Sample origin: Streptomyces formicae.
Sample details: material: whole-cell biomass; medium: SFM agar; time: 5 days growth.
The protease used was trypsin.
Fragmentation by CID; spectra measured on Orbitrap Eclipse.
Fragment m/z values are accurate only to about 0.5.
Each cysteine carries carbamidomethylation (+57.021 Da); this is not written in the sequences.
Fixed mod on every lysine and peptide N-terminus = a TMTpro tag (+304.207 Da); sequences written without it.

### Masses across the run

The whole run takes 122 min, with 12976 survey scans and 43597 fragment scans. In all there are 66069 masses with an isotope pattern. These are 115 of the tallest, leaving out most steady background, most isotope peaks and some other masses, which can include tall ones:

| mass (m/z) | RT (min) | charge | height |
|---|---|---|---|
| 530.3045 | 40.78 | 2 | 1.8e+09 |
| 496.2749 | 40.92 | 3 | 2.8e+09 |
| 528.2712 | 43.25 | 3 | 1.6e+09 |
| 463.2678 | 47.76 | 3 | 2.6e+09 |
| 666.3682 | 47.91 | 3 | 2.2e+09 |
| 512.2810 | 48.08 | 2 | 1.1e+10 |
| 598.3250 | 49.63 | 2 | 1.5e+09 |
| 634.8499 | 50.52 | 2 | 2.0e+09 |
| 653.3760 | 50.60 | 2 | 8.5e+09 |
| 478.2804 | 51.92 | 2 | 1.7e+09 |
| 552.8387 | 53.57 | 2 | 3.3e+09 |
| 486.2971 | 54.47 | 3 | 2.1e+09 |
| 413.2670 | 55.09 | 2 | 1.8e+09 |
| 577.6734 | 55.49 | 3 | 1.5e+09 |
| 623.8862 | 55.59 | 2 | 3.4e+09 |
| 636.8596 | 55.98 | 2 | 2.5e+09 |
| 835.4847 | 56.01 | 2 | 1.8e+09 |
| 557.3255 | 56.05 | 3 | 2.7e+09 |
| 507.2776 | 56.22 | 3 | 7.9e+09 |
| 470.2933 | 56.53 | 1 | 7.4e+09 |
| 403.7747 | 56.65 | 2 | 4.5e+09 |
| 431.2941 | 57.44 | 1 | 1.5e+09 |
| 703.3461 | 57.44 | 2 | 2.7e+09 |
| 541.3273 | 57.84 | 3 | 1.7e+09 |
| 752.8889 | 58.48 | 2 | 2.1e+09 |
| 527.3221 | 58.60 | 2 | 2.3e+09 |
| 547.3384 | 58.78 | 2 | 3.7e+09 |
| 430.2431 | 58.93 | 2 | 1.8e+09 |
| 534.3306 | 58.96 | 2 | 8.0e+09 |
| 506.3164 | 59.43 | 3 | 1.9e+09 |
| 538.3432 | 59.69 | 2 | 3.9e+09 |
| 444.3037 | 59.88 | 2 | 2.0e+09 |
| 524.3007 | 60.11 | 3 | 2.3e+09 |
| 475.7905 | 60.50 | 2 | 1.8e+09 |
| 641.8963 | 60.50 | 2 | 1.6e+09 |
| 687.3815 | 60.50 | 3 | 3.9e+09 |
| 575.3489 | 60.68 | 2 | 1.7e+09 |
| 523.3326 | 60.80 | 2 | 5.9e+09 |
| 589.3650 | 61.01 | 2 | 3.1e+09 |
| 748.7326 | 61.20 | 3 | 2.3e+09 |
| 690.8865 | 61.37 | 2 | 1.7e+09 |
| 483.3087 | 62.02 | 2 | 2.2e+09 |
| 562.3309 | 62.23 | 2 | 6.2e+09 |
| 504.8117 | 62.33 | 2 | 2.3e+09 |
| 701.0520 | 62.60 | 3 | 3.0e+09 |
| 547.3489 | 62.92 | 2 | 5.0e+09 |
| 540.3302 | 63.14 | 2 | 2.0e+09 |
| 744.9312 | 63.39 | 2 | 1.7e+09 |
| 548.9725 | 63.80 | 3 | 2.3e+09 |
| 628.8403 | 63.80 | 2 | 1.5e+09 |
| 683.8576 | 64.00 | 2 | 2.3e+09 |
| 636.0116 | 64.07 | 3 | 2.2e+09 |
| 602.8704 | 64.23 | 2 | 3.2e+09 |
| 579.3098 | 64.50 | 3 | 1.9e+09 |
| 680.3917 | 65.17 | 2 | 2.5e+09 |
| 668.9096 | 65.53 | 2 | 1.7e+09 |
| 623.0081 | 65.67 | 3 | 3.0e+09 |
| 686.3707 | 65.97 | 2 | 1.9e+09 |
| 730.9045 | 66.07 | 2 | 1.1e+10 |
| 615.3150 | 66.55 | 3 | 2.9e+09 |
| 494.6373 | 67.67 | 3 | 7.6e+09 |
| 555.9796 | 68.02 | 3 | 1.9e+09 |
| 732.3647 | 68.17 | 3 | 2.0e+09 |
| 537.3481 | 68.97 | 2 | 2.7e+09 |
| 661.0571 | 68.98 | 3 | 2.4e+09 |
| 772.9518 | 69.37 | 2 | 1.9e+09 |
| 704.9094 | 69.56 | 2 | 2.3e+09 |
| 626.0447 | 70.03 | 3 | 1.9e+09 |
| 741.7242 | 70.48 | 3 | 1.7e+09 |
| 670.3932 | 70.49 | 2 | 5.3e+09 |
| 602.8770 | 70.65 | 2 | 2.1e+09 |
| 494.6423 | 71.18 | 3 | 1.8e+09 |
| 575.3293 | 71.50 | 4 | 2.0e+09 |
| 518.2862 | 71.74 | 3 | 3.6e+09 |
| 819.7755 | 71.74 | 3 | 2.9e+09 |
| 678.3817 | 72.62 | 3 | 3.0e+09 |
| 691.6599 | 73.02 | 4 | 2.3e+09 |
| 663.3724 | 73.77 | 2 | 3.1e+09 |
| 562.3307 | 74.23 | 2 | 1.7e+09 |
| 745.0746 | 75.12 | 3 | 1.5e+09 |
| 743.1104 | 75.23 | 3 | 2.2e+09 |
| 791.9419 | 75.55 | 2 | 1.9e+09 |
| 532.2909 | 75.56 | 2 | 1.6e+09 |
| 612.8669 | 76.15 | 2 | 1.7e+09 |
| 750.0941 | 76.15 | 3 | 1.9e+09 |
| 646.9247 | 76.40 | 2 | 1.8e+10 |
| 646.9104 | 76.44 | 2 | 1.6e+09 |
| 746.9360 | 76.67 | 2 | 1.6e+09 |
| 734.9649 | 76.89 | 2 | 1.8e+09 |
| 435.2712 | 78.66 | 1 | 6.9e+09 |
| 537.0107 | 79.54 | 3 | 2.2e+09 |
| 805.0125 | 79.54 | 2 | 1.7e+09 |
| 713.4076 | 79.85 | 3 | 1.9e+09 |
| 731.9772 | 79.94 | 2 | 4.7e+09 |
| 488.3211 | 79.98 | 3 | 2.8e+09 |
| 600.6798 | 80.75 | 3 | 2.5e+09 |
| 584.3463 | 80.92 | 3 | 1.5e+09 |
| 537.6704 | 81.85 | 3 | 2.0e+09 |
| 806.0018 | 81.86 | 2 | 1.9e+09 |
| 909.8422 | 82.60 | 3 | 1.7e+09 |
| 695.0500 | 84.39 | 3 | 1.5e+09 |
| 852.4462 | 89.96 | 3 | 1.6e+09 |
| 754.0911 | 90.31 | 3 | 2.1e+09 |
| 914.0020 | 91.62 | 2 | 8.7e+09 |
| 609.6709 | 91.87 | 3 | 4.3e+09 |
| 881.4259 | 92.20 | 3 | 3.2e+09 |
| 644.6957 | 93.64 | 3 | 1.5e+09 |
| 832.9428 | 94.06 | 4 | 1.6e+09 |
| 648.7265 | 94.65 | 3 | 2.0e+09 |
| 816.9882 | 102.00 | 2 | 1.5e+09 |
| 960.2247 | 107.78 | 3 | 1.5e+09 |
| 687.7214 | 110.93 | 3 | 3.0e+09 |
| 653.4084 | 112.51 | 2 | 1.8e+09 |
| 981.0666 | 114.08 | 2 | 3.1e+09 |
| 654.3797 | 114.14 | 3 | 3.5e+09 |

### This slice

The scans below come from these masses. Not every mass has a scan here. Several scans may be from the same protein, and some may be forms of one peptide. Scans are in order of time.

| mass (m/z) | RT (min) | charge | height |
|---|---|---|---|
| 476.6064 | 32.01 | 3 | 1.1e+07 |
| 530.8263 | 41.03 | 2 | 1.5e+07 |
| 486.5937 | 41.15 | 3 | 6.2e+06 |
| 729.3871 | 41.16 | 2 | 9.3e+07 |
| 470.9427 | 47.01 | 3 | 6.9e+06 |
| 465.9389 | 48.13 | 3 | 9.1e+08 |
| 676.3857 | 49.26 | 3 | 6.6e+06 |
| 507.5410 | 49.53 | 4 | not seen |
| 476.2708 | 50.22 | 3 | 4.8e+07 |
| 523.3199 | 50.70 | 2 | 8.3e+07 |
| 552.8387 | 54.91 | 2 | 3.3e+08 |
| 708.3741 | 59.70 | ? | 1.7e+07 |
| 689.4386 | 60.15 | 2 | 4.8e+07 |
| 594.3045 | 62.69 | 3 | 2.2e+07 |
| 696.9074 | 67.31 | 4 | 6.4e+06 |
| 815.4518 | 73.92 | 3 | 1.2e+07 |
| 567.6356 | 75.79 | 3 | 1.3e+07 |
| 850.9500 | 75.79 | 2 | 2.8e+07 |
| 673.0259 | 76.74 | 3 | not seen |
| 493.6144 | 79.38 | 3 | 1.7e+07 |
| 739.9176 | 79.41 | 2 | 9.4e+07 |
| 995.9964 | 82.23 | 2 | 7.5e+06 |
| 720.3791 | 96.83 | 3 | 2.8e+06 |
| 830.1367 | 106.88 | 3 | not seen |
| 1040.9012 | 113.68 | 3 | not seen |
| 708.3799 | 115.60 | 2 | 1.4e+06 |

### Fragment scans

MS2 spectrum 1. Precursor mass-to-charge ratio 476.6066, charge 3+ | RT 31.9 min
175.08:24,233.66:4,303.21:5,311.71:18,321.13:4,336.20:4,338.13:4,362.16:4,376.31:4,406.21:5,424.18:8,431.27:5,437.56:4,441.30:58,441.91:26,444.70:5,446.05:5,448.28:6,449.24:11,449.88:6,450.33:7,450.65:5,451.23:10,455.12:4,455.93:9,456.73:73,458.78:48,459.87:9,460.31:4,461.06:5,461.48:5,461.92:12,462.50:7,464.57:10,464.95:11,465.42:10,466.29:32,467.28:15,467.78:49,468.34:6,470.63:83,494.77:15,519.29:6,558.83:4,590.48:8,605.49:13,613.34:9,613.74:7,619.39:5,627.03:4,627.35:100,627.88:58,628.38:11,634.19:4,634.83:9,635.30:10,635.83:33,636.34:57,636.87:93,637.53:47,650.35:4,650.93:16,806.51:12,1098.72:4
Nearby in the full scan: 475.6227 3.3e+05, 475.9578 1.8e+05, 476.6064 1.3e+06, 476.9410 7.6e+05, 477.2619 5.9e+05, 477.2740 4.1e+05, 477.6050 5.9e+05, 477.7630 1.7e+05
Top hit: TIASERPGHR
Chance of being right: 0.99
Other contenders: none close
Protein: aldehyde dehydrogenase (NAD(+)) (KY5_7872c, A0A291QM19)
Peaks accounted for: 627.35 is b9^2, 470.63 is precursor-H2O^3, 466.29 is y4, 175.08 is y1, 311.71 is y5^2, 806.51 is b5, 449.24 is y4-NH3, 590.48 is b3, 519.29 is b2, 448.28 is y4-H2O, 406.21 is b1, 233.66 is y4^2, 376.31 is y6^2, 558.83 is b8^2, 1098.72 is b8-H2O

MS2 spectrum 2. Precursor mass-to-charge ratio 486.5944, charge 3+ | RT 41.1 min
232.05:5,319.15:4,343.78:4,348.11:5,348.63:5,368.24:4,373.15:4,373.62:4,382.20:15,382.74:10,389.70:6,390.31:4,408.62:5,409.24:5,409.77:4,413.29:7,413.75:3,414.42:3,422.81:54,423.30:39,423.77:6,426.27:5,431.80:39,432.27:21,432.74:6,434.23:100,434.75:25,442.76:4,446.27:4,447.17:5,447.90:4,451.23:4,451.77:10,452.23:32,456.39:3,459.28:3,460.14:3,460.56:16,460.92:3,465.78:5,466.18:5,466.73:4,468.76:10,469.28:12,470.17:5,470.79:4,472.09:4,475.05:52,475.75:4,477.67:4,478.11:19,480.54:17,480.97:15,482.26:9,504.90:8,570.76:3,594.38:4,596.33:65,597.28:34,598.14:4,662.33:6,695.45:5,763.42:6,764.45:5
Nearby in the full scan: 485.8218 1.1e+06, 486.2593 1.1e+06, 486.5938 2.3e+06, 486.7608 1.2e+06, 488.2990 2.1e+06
Top hit: AATNTVNYSGR
Chance of being right: 0.90
Other contenders: none close
Protein: aldehyde dehydrogenase (NAD(+)) (KY5_7872c, A0A291QM19)
Peaks accounted for: 596.33 is y5, 422.81 is b6-H2O^2, 431.80 is b6^2, 597.28 is y5 13C, 480.97 is precursor-H2O^3, 382.20 is b5^2, 482.26 is y4, 763.42 is b5, 662.33 is b4, 695.45 is y6, 319.15 is y3

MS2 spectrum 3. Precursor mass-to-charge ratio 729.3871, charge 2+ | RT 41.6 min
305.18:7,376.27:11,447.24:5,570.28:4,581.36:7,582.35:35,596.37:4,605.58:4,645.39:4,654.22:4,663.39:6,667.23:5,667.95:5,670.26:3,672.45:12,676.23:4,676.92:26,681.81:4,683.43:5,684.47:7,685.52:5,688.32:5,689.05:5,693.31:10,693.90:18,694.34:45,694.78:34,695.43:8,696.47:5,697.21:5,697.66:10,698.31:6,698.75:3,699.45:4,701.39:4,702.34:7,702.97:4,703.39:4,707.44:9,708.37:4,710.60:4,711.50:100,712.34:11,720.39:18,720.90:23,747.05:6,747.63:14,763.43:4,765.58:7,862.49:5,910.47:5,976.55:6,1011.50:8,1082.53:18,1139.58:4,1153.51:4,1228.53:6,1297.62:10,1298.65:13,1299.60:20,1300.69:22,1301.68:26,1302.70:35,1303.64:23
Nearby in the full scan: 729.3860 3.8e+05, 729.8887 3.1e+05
Top hit: AATNTVNYSGR
Chance of being right: 0.99
Other contenders: none close
Protein: aldehyde dehydrogenase (NAD(+)) (KY5_7872c, A0A291QM19)
Peaks accounted for: 1082.53 is y10, 720.39 is precursor-H2O^2, 376.27 is b1, 1011.50 is y9, 976.55 is b7, 862.49 is b6, 910.47 is y8, 447.24 is b2, 1139.58 is b8, 596.37 is y5, 763.43 is b5, 645.39 is b4-NH3

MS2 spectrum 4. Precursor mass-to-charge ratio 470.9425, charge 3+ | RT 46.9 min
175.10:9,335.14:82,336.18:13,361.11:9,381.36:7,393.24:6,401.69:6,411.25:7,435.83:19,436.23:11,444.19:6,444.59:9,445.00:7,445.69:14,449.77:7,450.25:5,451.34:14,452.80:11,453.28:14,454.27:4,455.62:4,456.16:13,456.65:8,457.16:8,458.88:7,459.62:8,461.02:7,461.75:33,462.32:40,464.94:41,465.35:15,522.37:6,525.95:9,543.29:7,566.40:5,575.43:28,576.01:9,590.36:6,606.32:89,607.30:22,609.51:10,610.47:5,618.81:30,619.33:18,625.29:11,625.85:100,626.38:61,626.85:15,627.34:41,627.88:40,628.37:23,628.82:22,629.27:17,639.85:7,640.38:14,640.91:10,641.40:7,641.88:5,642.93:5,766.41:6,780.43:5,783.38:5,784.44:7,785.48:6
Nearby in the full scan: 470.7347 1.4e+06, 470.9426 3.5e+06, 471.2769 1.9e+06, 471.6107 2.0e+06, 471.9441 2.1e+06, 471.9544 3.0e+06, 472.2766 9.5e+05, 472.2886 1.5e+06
Top hit: RVQNFTVSR
Chance of being right: 0.98
Other contenders: none close
Protein: Bifunctional deaminase-reductase domain protein (KY5_0220, A0A291Q165)
Peaks accounted for: 464.94 is precursor-H2O^3, 462.32 is y4, 618.81 is b8^2, 575.43 is b7^2, 609.51 is y5, 175.10 is y1, 361.11 is y3, 525.95 is b6^2, 784.44 is b4-H2O, 610.47 is y5 13C

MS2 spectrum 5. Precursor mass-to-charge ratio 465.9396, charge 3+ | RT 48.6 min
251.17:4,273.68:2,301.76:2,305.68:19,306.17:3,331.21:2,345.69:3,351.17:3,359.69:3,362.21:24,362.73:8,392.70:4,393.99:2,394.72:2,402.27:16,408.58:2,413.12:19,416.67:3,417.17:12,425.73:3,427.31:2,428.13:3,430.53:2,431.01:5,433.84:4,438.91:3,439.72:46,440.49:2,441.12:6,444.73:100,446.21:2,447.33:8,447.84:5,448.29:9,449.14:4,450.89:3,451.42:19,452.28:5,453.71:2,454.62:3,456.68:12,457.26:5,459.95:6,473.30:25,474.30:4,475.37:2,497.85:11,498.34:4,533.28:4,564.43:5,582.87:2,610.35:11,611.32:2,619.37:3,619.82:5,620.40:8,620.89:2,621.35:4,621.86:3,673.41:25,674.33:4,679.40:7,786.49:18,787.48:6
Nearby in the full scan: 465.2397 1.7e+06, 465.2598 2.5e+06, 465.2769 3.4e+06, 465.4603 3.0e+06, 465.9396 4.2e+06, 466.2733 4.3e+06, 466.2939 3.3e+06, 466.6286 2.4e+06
Top hit: none found

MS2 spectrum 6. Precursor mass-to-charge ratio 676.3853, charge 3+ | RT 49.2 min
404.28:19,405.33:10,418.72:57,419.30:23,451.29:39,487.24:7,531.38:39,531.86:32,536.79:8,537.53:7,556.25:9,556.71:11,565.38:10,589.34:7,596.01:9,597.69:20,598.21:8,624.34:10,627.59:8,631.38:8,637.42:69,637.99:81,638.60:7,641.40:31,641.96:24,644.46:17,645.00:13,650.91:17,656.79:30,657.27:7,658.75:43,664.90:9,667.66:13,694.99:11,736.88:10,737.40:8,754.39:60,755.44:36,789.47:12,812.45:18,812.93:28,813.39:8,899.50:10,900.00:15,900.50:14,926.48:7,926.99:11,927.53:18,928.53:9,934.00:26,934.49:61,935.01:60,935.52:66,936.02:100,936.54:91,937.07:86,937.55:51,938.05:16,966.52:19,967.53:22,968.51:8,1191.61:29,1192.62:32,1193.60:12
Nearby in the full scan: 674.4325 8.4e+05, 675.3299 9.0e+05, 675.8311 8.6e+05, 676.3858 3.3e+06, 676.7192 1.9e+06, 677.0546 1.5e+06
Top hit: VKPQPDAGAHGWR
Chance of being right: 0.99
Other contenders: none close
Protein: a variant or close relative of Probable M18 family aminopeptidase 2 (apeB, A0ABY3WHE1)
Peaks accounted for: 637.42 is b6^2, 754.39 is y7, 755.44 is y7 13C, 1191.61 is y11, 812.93 is y12^2, 934.00 is b3, 966.52 is y9, 404.28 is b1, 556.71 is b11^3

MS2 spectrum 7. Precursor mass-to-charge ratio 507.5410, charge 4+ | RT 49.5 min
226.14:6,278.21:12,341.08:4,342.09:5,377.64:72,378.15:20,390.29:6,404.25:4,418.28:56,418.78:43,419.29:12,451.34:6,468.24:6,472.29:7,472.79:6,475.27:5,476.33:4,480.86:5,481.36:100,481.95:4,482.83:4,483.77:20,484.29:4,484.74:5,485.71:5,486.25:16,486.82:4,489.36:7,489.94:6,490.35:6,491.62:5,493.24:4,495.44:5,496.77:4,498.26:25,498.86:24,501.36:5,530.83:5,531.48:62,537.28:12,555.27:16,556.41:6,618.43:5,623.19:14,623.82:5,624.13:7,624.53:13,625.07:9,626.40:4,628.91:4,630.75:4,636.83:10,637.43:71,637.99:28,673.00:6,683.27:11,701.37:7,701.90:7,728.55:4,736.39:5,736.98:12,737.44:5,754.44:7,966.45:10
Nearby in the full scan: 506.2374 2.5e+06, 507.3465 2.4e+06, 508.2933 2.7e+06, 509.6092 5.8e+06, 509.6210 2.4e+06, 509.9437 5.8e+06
Same neutral mass as scan 6, in a different charge state and at about the same time. The peaks in common include scan 6's b1, b6^2, y7 and y9.
Top hit: VKPQPDAGAHGWR
Chance of being right: 0.99
Other contenders: none close
Protein: a variant or close relative of Probable M18 family aminopeptidase 2 (apeB, A0ABY3WHE1)
Peaks accounted for: 377.64 is y7^2, 637.43 is b6^2, 531.48 is b4^2, 418.28 is y3, 418.78 is b2^2, 483.77 is y9^2, 555.27 is y4, 278.21 is y4^2, 537.28 is y4-H2O or b10^3, 736.98 is b9^2, 683.27 is y6, 966.45 is y9, 754.44 is y7, 673.00 is b7^2, 556.41 is y4 13C, 626.40 is y5, 404.25 is b1

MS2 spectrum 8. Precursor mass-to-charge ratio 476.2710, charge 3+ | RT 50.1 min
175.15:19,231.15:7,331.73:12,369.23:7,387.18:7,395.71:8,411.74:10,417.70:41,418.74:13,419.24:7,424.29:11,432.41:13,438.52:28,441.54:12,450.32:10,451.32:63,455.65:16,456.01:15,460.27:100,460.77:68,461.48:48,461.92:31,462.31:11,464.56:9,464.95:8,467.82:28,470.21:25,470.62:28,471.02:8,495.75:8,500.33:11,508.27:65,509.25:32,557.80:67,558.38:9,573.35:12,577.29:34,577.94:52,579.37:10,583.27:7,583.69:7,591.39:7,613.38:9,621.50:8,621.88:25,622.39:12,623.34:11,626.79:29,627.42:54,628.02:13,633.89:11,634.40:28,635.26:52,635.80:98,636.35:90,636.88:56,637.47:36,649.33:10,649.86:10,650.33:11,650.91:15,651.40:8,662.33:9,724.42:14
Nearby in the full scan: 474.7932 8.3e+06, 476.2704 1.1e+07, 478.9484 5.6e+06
Top hit: RELTDAYVR
Chance of being right: 0.99
Other contenders: none close
Protein: Acyl-CoA dehydrogenase (KY5_7969, A0A291QN75)
Peaks accounted for: 460.27 is b5^2, 508.27 is y4, 577.29 is b7^2, 626.79 is b8^2, 470.62 is precursor-H2O^3, 175.15 is y1, 724.42 is y6, 573.35 is b2-NH3, 495.75 is b6^2, 231.15 is b1^2

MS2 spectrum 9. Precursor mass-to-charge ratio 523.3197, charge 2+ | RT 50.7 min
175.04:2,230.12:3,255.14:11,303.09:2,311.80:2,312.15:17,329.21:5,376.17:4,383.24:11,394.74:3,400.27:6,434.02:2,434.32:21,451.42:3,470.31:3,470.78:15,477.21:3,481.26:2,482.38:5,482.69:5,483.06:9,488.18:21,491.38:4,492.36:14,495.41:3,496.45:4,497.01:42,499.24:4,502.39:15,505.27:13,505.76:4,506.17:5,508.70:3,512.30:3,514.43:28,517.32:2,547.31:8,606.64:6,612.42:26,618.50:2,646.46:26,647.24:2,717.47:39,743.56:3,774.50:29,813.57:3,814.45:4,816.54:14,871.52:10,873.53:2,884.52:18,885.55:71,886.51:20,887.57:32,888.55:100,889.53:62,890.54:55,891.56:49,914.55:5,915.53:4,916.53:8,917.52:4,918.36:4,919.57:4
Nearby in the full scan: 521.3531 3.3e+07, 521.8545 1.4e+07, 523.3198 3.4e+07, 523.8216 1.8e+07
Top hit: ELVAGPR
Chance of being right: 0.99
Other contenders: none close
Protein: Probable M18 family aminopeptidase 2 (apeB, A0ABY3WHE1)
Peaks accounted for: 717.47 is b4, 774.50 is b5, 514.43 is precursor-H2O^2, 646.46 is b3, 612.42 is y6, 434.32 is b1, 312.15 is y3-NH3, 255.14 is y2-NH3, 383.24 is y4-NH3, 871.52 is b6, 547.31 is b2, 400.27 is y4, 482.38 is y5-NH3, 329.21 is y3, 499.24 is y5, 175.04 is y1, 618.50 is a3

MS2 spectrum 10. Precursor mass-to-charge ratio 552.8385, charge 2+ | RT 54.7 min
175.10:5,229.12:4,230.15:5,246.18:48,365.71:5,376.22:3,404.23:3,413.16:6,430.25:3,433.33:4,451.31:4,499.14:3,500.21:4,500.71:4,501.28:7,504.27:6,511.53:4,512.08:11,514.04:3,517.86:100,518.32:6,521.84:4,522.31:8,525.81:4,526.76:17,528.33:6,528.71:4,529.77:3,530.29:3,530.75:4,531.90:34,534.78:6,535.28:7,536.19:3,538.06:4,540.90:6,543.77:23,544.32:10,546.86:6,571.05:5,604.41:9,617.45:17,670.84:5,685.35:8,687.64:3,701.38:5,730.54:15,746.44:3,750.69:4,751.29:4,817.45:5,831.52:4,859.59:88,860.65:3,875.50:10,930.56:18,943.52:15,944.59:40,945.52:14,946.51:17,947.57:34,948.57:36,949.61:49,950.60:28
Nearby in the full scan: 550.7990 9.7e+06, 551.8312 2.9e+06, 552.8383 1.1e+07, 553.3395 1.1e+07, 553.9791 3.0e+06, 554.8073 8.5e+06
Top hit: GELAALAR
Chance of being right: 0.60
Other contenders: GAAIIEAR, 0.15; DAALALAR, 0.05
The evidence is split between these peptides.
Protein: Long-chain-fatty-acid--CoA ligase (KY5_7307, A0A291QLK2), if the peptide is right
Peaks accounted for, assuming the first: 859.59 is b6, 246.18 is y2, 543.77 is precursor-H2O^2, 930.56 is b7, 604.41 is b3, 501.28 is y5, 175.10 is y1, 229.12 is y2-NH3, 831.52 is a6, 430.25 is y4, 860.65 is b6 13C, 746.44 is b5

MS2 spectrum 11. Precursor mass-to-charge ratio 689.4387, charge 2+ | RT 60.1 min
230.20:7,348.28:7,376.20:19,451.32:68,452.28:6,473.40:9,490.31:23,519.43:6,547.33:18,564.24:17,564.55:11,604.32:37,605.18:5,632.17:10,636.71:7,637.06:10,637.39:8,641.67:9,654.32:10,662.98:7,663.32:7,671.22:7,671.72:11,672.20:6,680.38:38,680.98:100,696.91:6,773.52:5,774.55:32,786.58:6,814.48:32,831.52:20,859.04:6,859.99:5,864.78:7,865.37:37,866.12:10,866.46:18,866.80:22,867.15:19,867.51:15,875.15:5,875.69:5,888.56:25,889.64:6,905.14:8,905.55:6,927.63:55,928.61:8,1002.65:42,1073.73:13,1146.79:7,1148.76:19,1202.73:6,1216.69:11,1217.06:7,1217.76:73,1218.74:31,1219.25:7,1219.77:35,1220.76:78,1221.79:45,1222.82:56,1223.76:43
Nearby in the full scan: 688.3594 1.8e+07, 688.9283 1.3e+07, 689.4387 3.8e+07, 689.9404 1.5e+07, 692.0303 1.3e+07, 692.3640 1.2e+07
Top hit: ANGGPILK
Chance of being right: 0.99
Other contenders: none close
Protein: Probable M18 family aminopeptidase 2 (apeB, A0ABY3WHE1)
Peaks accounted for: 451.32 is y1, 927.63 is b7, 1002.65 is y7, 680.38 is precursor-H2O^2, 604.32 is b4, 814.48 is b6, 774.55 is y4, 888.56 is y6, 490.31 is b2, 831.52 is y5, 376.20 is b1, 547.33 is b3, 564.55 is y2, 473.40 is b2-NH3, 928.61 is b7 13C, 348.28 is a1, 786.58 is a6, 452.28 is y1 13C, 889.64 is y6 13C, 519.43 is a3, 605.18 is b4 13C

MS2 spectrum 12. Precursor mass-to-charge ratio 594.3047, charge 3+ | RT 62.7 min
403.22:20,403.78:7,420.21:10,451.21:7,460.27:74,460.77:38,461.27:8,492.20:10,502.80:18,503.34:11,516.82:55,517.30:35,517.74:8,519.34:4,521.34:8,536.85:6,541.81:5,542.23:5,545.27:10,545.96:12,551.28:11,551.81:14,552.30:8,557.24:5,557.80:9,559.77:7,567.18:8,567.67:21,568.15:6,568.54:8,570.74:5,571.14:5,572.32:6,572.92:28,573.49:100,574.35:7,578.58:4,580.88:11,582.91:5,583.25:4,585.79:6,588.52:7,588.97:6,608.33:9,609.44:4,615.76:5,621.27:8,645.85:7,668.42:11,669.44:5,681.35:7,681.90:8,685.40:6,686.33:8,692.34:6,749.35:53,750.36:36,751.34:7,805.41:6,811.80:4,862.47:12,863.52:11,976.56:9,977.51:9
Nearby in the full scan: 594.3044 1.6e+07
Top hit: DFTHNIGAEIM[Oxidation]GR
Chance of being right: 0.99
Other contenders: none close
Protein: Bifunctional deaminase-reductase domain protein (KY5_0220, A0A291Q165)
Peaks accounted for: 460.27 is b5^2, 516.82 is b6^2, 749.35 is y7, 403.22 is b4^2, 862.47 is y8, 580.88 is b8^2, 668.42 is b3, 420.21 is b1, 545.27 is b7^2, 492.20 is y4, 976.56 is y9, 567.18 is b2, 621.27 is y5, 681.35 is y12^2, 692.34 is y6, 805.41 is b4, 669.44 is b3 13C

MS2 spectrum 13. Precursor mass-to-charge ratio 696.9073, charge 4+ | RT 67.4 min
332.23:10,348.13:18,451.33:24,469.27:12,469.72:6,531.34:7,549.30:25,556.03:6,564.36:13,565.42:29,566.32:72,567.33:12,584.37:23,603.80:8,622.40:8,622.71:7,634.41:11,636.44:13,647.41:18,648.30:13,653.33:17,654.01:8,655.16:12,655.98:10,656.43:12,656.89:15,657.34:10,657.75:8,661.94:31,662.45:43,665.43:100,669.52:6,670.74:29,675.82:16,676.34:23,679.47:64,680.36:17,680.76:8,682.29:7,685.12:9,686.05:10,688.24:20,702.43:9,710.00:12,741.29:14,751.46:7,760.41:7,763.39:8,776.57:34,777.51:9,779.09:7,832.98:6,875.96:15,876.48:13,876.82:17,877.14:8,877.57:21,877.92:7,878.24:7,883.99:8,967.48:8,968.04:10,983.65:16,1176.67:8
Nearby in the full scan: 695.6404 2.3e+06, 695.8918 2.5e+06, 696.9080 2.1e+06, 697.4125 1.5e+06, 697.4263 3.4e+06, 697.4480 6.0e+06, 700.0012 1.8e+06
Top hit: KAEPGDVITYTVTVHNK
Chance of being right: 0.99
Other contenders: none close
Protein: Internalin, putative (KY5_5654, A0A291QGE2)
Peaks accounted for: 565.42 is y2, 451.33 is y1, 983.65 is y6-H2O or b13-H2O^2, 875.96 is y13^2, 710.00 is b8^2, 469.27 is b3^2, 702.43 is y3, 603.80 is b6^2, 751.46 is b9-H2O^2, 779.09 is b16^3, 760.41 is b9^2, 832.98 is b10-H2O^2

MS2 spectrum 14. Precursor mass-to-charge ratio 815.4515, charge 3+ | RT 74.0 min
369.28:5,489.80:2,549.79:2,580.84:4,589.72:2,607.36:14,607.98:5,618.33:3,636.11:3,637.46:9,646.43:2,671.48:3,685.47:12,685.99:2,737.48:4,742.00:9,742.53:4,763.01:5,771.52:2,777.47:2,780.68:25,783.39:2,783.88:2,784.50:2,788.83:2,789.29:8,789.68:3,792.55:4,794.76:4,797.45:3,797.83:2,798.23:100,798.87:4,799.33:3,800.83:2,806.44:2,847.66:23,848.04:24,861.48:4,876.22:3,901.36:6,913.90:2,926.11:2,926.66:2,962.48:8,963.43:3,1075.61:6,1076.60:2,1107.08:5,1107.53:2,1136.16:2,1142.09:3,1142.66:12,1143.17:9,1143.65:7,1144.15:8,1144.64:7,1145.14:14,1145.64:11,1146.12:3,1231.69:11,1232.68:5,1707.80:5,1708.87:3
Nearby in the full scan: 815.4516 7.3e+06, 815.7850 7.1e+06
Top hit: KPYTDGVITGWGTVEGR
Chance of being right: 0.99
Other contenders: none close
Protein: Acetyl-coenzyme A carboxyl transferase alpha chain (KY5_5712, A0A291QG11)
Peaks accounted for: 607.36 is b5^2 or y12-H2O^2, 685.47 is b7^2, 1231.69 is y12, 742.00 is b8^2, 962.48 is y9, 1075.61 is y10, 1232.68 is y12 13C, 369.28 is b1^2, 1107.08 is b15^2, 1707.80 is y16, 792.55 is b9^2, 737.48 is b1, 861.48 is y8, 1708.87 is y16 13C, 636.11 is b6^2, 963.43 is y9 13C, 618.33 is y6, 1076.60 is y10 13C

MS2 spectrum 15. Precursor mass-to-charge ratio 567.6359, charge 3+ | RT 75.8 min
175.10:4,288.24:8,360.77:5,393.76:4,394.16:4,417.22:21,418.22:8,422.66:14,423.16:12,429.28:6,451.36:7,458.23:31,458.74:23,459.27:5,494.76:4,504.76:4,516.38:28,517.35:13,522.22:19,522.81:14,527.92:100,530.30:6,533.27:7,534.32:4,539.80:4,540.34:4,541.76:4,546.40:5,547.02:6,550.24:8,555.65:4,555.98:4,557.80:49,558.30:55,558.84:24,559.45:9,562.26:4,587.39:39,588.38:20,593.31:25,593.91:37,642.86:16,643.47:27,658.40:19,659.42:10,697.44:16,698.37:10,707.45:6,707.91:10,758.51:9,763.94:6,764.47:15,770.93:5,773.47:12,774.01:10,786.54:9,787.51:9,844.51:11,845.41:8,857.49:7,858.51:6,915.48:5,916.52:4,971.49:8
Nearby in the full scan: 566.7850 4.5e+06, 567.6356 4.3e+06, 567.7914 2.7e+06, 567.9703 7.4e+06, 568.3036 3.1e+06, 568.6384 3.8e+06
Top hit: DNYFAQAAVEIR
Chance of being right: 0.99
Other contenders: none close
Protein: Acyl-CoA dehydrogenase (KY5_7969, A0A291QN75)
Peaks accounted for: 557.80 is b7^2, 587.39 is y5, 458.23 is b5^2, 516.38 is y4, 593.31 is b8^2, 417.22 is y3, 588.38 is y5 13C, 658.40 is y6, 522.22 is b6^2, 697.44 is b3, 642.86 is b9^2, 844.51 is b4, 659.42 is y6 13C, 786.54 is y7, 288.24 is y2, 418.22 is y3 13C, 857.49 is y8, 763.94 is b11^2, 429.28 is y8^2, 707.45 is b10^2, 915.48 is b5, 393.76 is y7^2, 175.10 is y1

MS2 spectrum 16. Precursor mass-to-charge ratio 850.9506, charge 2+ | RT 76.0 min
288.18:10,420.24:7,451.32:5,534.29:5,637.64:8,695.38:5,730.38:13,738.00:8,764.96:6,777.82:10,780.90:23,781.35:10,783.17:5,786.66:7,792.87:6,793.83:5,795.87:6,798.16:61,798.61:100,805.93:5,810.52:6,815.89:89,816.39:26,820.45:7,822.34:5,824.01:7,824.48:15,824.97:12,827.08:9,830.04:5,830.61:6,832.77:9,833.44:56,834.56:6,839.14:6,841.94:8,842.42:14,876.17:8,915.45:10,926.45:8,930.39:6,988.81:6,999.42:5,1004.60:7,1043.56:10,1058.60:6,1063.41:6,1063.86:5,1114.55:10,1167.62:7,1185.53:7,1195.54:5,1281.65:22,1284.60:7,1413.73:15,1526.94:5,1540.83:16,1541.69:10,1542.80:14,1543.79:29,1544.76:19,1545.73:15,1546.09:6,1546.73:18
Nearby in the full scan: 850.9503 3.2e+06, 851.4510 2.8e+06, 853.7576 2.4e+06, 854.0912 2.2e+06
Top hit: DNYFAQAAVEIR
Chance of being right: 0.90
Other contenders: none close
Protein: Acyl-CoA dehydrogenase (KY5_7969, A0A291QN75)
Peaks accounted for: 816.39 is a4, 1281.65 is y11, 1413.73 is b10, 288.18 is y2, 915.45 is b5, 1114.55 is b7, 1043.56 is b6, 841.94 is precursor-H2O^2, 1004.60 is y9, 420.24 is b1, 1185.53 is b8, 1284.60 is b9, 534.29 is b2

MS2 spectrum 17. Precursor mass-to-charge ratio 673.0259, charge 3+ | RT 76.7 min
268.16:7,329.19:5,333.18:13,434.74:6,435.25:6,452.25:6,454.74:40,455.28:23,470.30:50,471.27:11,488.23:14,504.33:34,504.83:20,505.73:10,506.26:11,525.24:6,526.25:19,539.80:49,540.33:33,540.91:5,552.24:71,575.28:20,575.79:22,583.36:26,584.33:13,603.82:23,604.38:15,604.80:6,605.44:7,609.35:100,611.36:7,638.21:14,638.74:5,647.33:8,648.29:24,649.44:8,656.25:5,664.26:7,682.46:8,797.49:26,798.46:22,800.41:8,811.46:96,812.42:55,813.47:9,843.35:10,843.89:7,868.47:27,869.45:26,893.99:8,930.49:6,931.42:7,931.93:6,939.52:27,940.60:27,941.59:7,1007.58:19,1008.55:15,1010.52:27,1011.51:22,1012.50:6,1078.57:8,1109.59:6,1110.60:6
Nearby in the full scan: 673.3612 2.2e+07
Top hit: LDDYPVAAADVLHTGR
Chance of being right: 0.99
Other contenders: none close
Protein: Acyl-CoA dehydrogenase (KY5_7969, A0A291QN75)
Peaks accounted for: 811.46 is b4, 812.42 is b4 13C, 470.30 is y4, 539.80 is b7^2, 454.74 is b5^2, 504.33 is b6^2, 868.47 is y8, 939.52 is y9, 1010.52 is y10, 583.36 is y5, 797.49 is y7, 648.29 is b3, 603.82 is y12^2, 575.79 is b8^2, 1007.58 is b6, 1008.55 is b6 13C, 584.33 is y5 13C, 333.18 is y3, 506.26 is y10^2, 471.27 is y4 13C, 843.35 is b13^2, 800.41 is y15^2, 649.44 is b3 13C, 1078.57 is b7, 682.46 is y6, 434.74 is y8^2, 452.25 is y4-H2O, 1109.59 is y11

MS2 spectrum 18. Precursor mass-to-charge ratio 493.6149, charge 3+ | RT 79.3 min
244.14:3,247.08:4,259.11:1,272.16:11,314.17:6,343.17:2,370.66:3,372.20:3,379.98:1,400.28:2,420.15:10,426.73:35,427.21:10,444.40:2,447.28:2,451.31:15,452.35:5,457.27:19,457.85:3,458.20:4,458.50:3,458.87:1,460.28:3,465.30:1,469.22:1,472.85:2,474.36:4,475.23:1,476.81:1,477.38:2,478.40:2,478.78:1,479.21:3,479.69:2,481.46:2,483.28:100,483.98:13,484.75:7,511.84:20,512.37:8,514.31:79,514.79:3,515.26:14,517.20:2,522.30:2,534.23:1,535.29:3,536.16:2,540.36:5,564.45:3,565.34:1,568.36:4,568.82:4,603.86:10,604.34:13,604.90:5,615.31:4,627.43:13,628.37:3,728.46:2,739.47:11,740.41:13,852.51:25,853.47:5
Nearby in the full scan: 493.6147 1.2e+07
Top hit: TAFDLLGGQPR
Chance of being right: 0.99
Other contenders: none close
Protein: Homoserine kinase (thrB, A0A291QFV4)
Peaks accounted for: 483.28 is b6^2, 514.31 is y5, 426.73 is b5^2, 852.51 is b5, 511.84 is b7^2, 457.27 is y4, 740.41 is y7, 604.34 is b9^2, 627.43 is y6, 739.47 is b4, 272.16 is y2, 314.17 is y6^2, 540.36 is b8^2, 853.47 is b5 13C, 628.37 is y6 13C

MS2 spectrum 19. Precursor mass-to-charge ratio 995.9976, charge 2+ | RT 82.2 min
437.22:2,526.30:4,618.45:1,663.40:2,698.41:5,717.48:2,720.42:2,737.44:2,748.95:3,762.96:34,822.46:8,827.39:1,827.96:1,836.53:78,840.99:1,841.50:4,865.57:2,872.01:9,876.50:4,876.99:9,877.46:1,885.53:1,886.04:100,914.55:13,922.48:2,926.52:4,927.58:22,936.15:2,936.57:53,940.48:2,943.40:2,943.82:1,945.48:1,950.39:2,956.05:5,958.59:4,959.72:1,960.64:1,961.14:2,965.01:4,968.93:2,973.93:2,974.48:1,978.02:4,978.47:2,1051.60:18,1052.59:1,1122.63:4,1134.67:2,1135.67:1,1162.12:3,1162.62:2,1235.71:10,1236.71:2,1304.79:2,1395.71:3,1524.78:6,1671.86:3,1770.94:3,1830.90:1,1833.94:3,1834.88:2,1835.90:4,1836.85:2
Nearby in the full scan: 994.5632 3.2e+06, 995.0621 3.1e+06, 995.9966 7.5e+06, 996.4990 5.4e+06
Top hit: FREQADALCEFVTT
Chance of being right: 0.99
Other contenders: none close
Protein: Acyl-CoA dehydrogenase (KY5_7969, A0A291QN75)
Peaks accounted for: 886.04 is b12^2, 836.53 is b11^2, 936.57 is b5, 762.96 is b10^2, 927.58 is b13-H2O^2, 1051.60 is b6, 1235.71 is b8, 876.99 is b12-H2O^2, 1524.78 is b10, 698.41 is b9^2, 1122.63 is b7, 1395.71 is b9, 1671.86 is b11, 1770.94 is b12, 922.48 is y8-H2O, 720.42 is b3-NH3, 865.57 is b4, 737.44 is b3, 1052.59 is b6 13C

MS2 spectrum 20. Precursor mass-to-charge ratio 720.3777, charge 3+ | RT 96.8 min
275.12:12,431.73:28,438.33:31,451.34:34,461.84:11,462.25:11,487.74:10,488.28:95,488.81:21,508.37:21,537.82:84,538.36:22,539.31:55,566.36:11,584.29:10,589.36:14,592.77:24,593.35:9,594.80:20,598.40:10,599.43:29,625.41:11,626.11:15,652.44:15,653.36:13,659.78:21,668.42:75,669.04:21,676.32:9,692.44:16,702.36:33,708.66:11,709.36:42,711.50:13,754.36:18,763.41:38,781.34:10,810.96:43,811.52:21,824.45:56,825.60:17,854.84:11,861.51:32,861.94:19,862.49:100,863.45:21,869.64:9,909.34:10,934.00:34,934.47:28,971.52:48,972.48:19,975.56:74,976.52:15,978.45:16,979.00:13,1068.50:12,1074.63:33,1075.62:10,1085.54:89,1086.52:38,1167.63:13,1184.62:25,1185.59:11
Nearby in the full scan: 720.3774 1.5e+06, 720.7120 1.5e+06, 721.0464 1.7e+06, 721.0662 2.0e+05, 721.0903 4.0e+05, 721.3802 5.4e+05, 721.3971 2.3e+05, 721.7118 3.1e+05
Top hit: QVEEADAWDGTSGGK at M+1
Chance of being right: 0.50
Other contenders: TQGTETVRRASSEEFR at M+1, 0.15
The evidence is split between these peptides.
Protein: Probable M18 family aminopeptidase 2 (apeB, A0ABY3WHE1), if the peptide is right
Peaks accounted for, assuming the first: 451.34 is y1, 861.51 is b5, 508.37 is y2, 652.44 is y4

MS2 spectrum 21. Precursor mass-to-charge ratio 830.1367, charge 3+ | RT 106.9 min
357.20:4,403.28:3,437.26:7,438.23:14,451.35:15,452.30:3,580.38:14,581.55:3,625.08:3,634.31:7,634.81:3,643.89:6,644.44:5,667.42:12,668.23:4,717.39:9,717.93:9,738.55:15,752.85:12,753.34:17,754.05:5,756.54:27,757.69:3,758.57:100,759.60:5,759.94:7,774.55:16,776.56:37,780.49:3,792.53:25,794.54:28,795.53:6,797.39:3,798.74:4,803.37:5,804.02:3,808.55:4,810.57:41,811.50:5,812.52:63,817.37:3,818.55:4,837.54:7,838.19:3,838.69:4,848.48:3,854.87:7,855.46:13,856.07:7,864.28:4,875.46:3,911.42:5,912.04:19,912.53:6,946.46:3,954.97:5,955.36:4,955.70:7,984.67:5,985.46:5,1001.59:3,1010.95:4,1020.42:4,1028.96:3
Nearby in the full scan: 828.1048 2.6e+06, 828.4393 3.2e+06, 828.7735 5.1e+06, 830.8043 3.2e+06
Top hit: AAELLAQGEVFAFGLSEK
Chance of being right: 0.90
Other contenders: none close
Protein: Acyl-CoA dehydrogenase (KY5_7969, A0A291QN75)
Peaks accounted for: 753.34 is b12^2, 774.55 is a5, 451.35 is y1, 580.38 is y2, 855.46 is b6-H2O or b14^2, 667.42 is y3, 717.39 is b11^2, 837.54 is y5, 808.55 is y12^2, 668.23 is y3 13C, 452.30 is y1 13C, 581.55 is y2 13C, 1001.59 is b7, 780.49 is y4

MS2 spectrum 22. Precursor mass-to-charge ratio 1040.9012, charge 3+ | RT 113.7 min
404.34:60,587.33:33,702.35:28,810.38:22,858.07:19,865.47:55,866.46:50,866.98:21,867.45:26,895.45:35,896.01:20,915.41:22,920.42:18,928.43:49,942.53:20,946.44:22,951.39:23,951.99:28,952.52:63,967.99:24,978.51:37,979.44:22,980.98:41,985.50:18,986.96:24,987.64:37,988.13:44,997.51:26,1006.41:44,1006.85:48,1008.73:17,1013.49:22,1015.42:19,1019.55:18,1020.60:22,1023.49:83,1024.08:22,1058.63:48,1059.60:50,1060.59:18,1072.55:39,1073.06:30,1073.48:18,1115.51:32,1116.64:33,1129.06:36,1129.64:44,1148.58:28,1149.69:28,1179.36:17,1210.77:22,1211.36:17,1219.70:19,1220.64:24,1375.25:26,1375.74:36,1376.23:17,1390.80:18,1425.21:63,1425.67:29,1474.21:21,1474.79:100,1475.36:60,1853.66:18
Top hit: VPATSANLGPGYDALGLALGLYDDVVVR
Chance of being right: 0.80
Other contenders: VPATSANLGPGFDALGLSLGLYDDVVVR, 0.05
The evidence is split between these peptides.
Protein: Homoserine kinase (thrB, A0A291QFV4), if the peptide is right
Peaks accounted for, assuming the first: 404.34 is b1, 865.47 is y7, 1058.63 is b8, 1072.55 is b20^2, 978.51 is y8, 1129.06 is b21^2, 895.45 is b16^2, 587.33 is y5, 1115.51 is b9, 702.35 is y6, 951.99 is b17^2, 1148.58 is y10, 986.96 is b18^2, 810.38 is b14^2, 979.44 is y8 13C, 1474.21 is b27^2, 942.53 is b17-H2O^2, 1219.70 is y11

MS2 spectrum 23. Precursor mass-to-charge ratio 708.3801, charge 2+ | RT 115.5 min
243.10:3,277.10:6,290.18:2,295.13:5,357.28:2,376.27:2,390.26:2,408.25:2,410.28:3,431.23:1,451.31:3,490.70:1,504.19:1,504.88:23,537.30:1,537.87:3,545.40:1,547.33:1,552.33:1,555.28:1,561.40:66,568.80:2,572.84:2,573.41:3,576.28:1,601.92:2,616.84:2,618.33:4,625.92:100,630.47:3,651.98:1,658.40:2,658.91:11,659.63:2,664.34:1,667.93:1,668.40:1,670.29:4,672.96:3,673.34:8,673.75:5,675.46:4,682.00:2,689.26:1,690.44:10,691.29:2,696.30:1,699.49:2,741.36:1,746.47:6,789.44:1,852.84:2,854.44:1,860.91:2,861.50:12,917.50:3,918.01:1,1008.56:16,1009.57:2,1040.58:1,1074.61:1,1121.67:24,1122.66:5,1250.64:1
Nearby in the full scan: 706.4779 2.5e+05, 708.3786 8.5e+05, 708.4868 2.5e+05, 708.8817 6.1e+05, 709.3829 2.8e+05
Top hit: AWLADFLEF
Chance of being right: 0.99
Other contenders: none close
Protein: Acyl-CoA dehydrogenase (KY5_7969, A0A291QN75)
Peaks accounted for: 1121.67 is b7, 1008.56 is b6, 861.50 is b5, 746.47 is b4, 277.10 is y2-H2O, 295.13 is y2, 1122.66 is b7 13C, 675.46 is b3, 670.29 is y5, 408.25 is y3, 390.26 is y3-H2O, 1009.57 is b6 13C

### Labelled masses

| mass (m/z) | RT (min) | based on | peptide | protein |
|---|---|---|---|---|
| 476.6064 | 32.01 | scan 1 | TIASERPGHR | aldehyde dehydrogenase (NAD(+)) (A0A291QM19) |
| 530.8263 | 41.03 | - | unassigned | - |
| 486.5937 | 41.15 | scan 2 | AATNTVNYSGR | aldehyde dehydrogenase (NAD(+)) (A0A291QM19) |
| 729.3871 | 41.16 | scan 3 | AATNTVNYSGR | aldehyde dehydrogenase (NAD(+)) (A0A291QM19) |
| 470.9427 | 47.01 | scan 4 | RVQNFTVSR | Bifunctional deaminase-reductase domain protein (A0A291Q165) |
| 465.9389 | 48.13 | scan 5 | unassigned | - |
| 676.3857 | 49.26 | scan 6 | VKPQPDAGAHGWR | a variant or close relative of apeB |
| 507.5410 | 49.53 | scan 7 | VKPQPDAGAHGWR | a variant or close relative of apeB |
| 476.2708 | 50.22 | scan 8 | RELTDAYVR | Acyl-CoA dehydrogenase (A0A291QN75) |
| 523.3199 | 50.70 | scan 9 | ELVAGPR | apeB |
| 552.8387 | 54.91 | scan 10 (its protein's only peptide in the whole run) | GELAALAR (uncertain) | Long-chain-fatty-acid--CoA ligase (A0A291QLK2), if the peptide is right (rests on one peptide) |
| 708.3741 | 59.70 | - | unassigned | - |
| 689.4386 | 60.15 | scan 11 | ANGGPILK | apeB |
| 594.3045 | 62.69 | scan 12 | DFTHNIGAEIM[Oxidation]GR | Bifunctional deaminase-reductase domain protein (A0A291Q165) |
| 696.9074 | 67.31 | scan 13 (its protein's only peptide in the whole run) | KAEPGDVITYTVTVHNK | Internalin, putative (A0A291QGE2) (rests on one peptide) |
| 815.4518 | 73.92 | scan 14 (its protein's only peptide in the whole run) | KPYTDGVITGWGTVEGR | Acetyl-coenzyme A carboxyl transferase alpha chain (A0A291QG11) (rests on one peptide) |
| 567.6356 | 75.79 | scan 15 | DNYFAQAAVEIR | Acyl-CoA dehydrogenase (A0A291QN75) |
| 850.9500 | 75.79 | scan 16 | DNYFAQAAVEIR | Acyl-CoA dehydrogenase (A0A291QN75) |
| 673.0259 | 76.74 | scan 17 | LDDYPVAAADVLHTGR | Acyl-CoA dehydrogenase (A0A291QN75) |
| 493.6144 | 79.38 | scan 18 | TAFDLLGGQPR | thrB |
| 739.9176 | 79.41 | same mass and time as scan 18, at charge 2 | TAFDLLGGQPR | thrB |
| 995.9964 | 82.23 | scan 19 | FREQADALCEFVTT | Acyl-CoA dehydrogenase (A0A291QN75) |
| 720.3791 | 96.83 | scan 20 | QVEEADAWDGTSGGK at M+1 (only a guess) | apeB, if the peptide is right |
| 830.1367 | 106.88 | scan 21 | AAELLAQGEVFAFGLSEK | Acyl-CoA dehydrogenase (A0A291QN75) |
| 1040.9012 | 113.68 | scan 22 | VPATSANLGPGYDALGLALGLYDDVVVR (uncertain) | thrB, if the peptide is right |
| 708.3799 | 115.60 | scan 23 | AWLADFLEF | Acyl-CoA dehydrogenase (A0A291QN75) |

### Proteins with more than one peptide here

- Scans 1, 2 and 3: 2 peptides of aldehyde dehydrogenase (NAD(+)) (KY5_7872c, A0A291QM19). These scans cover residues 136-145 and 490-500 of its 510 residues.
- Scans 4 and 12: 2 peptides of Bifunctional deaminase-reductase domain protein (KY5_0220, A0A291Q165). These scans cover residues 6-14 and 66-78 of its 215 residues.
- Scans 6, 7, 9 and 11: 3 peptides of Probable M18 family aminopeptidase 2 (apeB, A0ABY3WHE1) or of its close relatives. Scan 20 may belong here too.
- Scans 8, 15, 16, 17, 19, 21 and 23: 6 peptides of Acyl-CoA dehydrogenase (KY5_7969, A0A291QN75). These scans cover residues 48-56, 127-144, 228-243, 297-305, 364-375 and 453-466 of its 574 residues.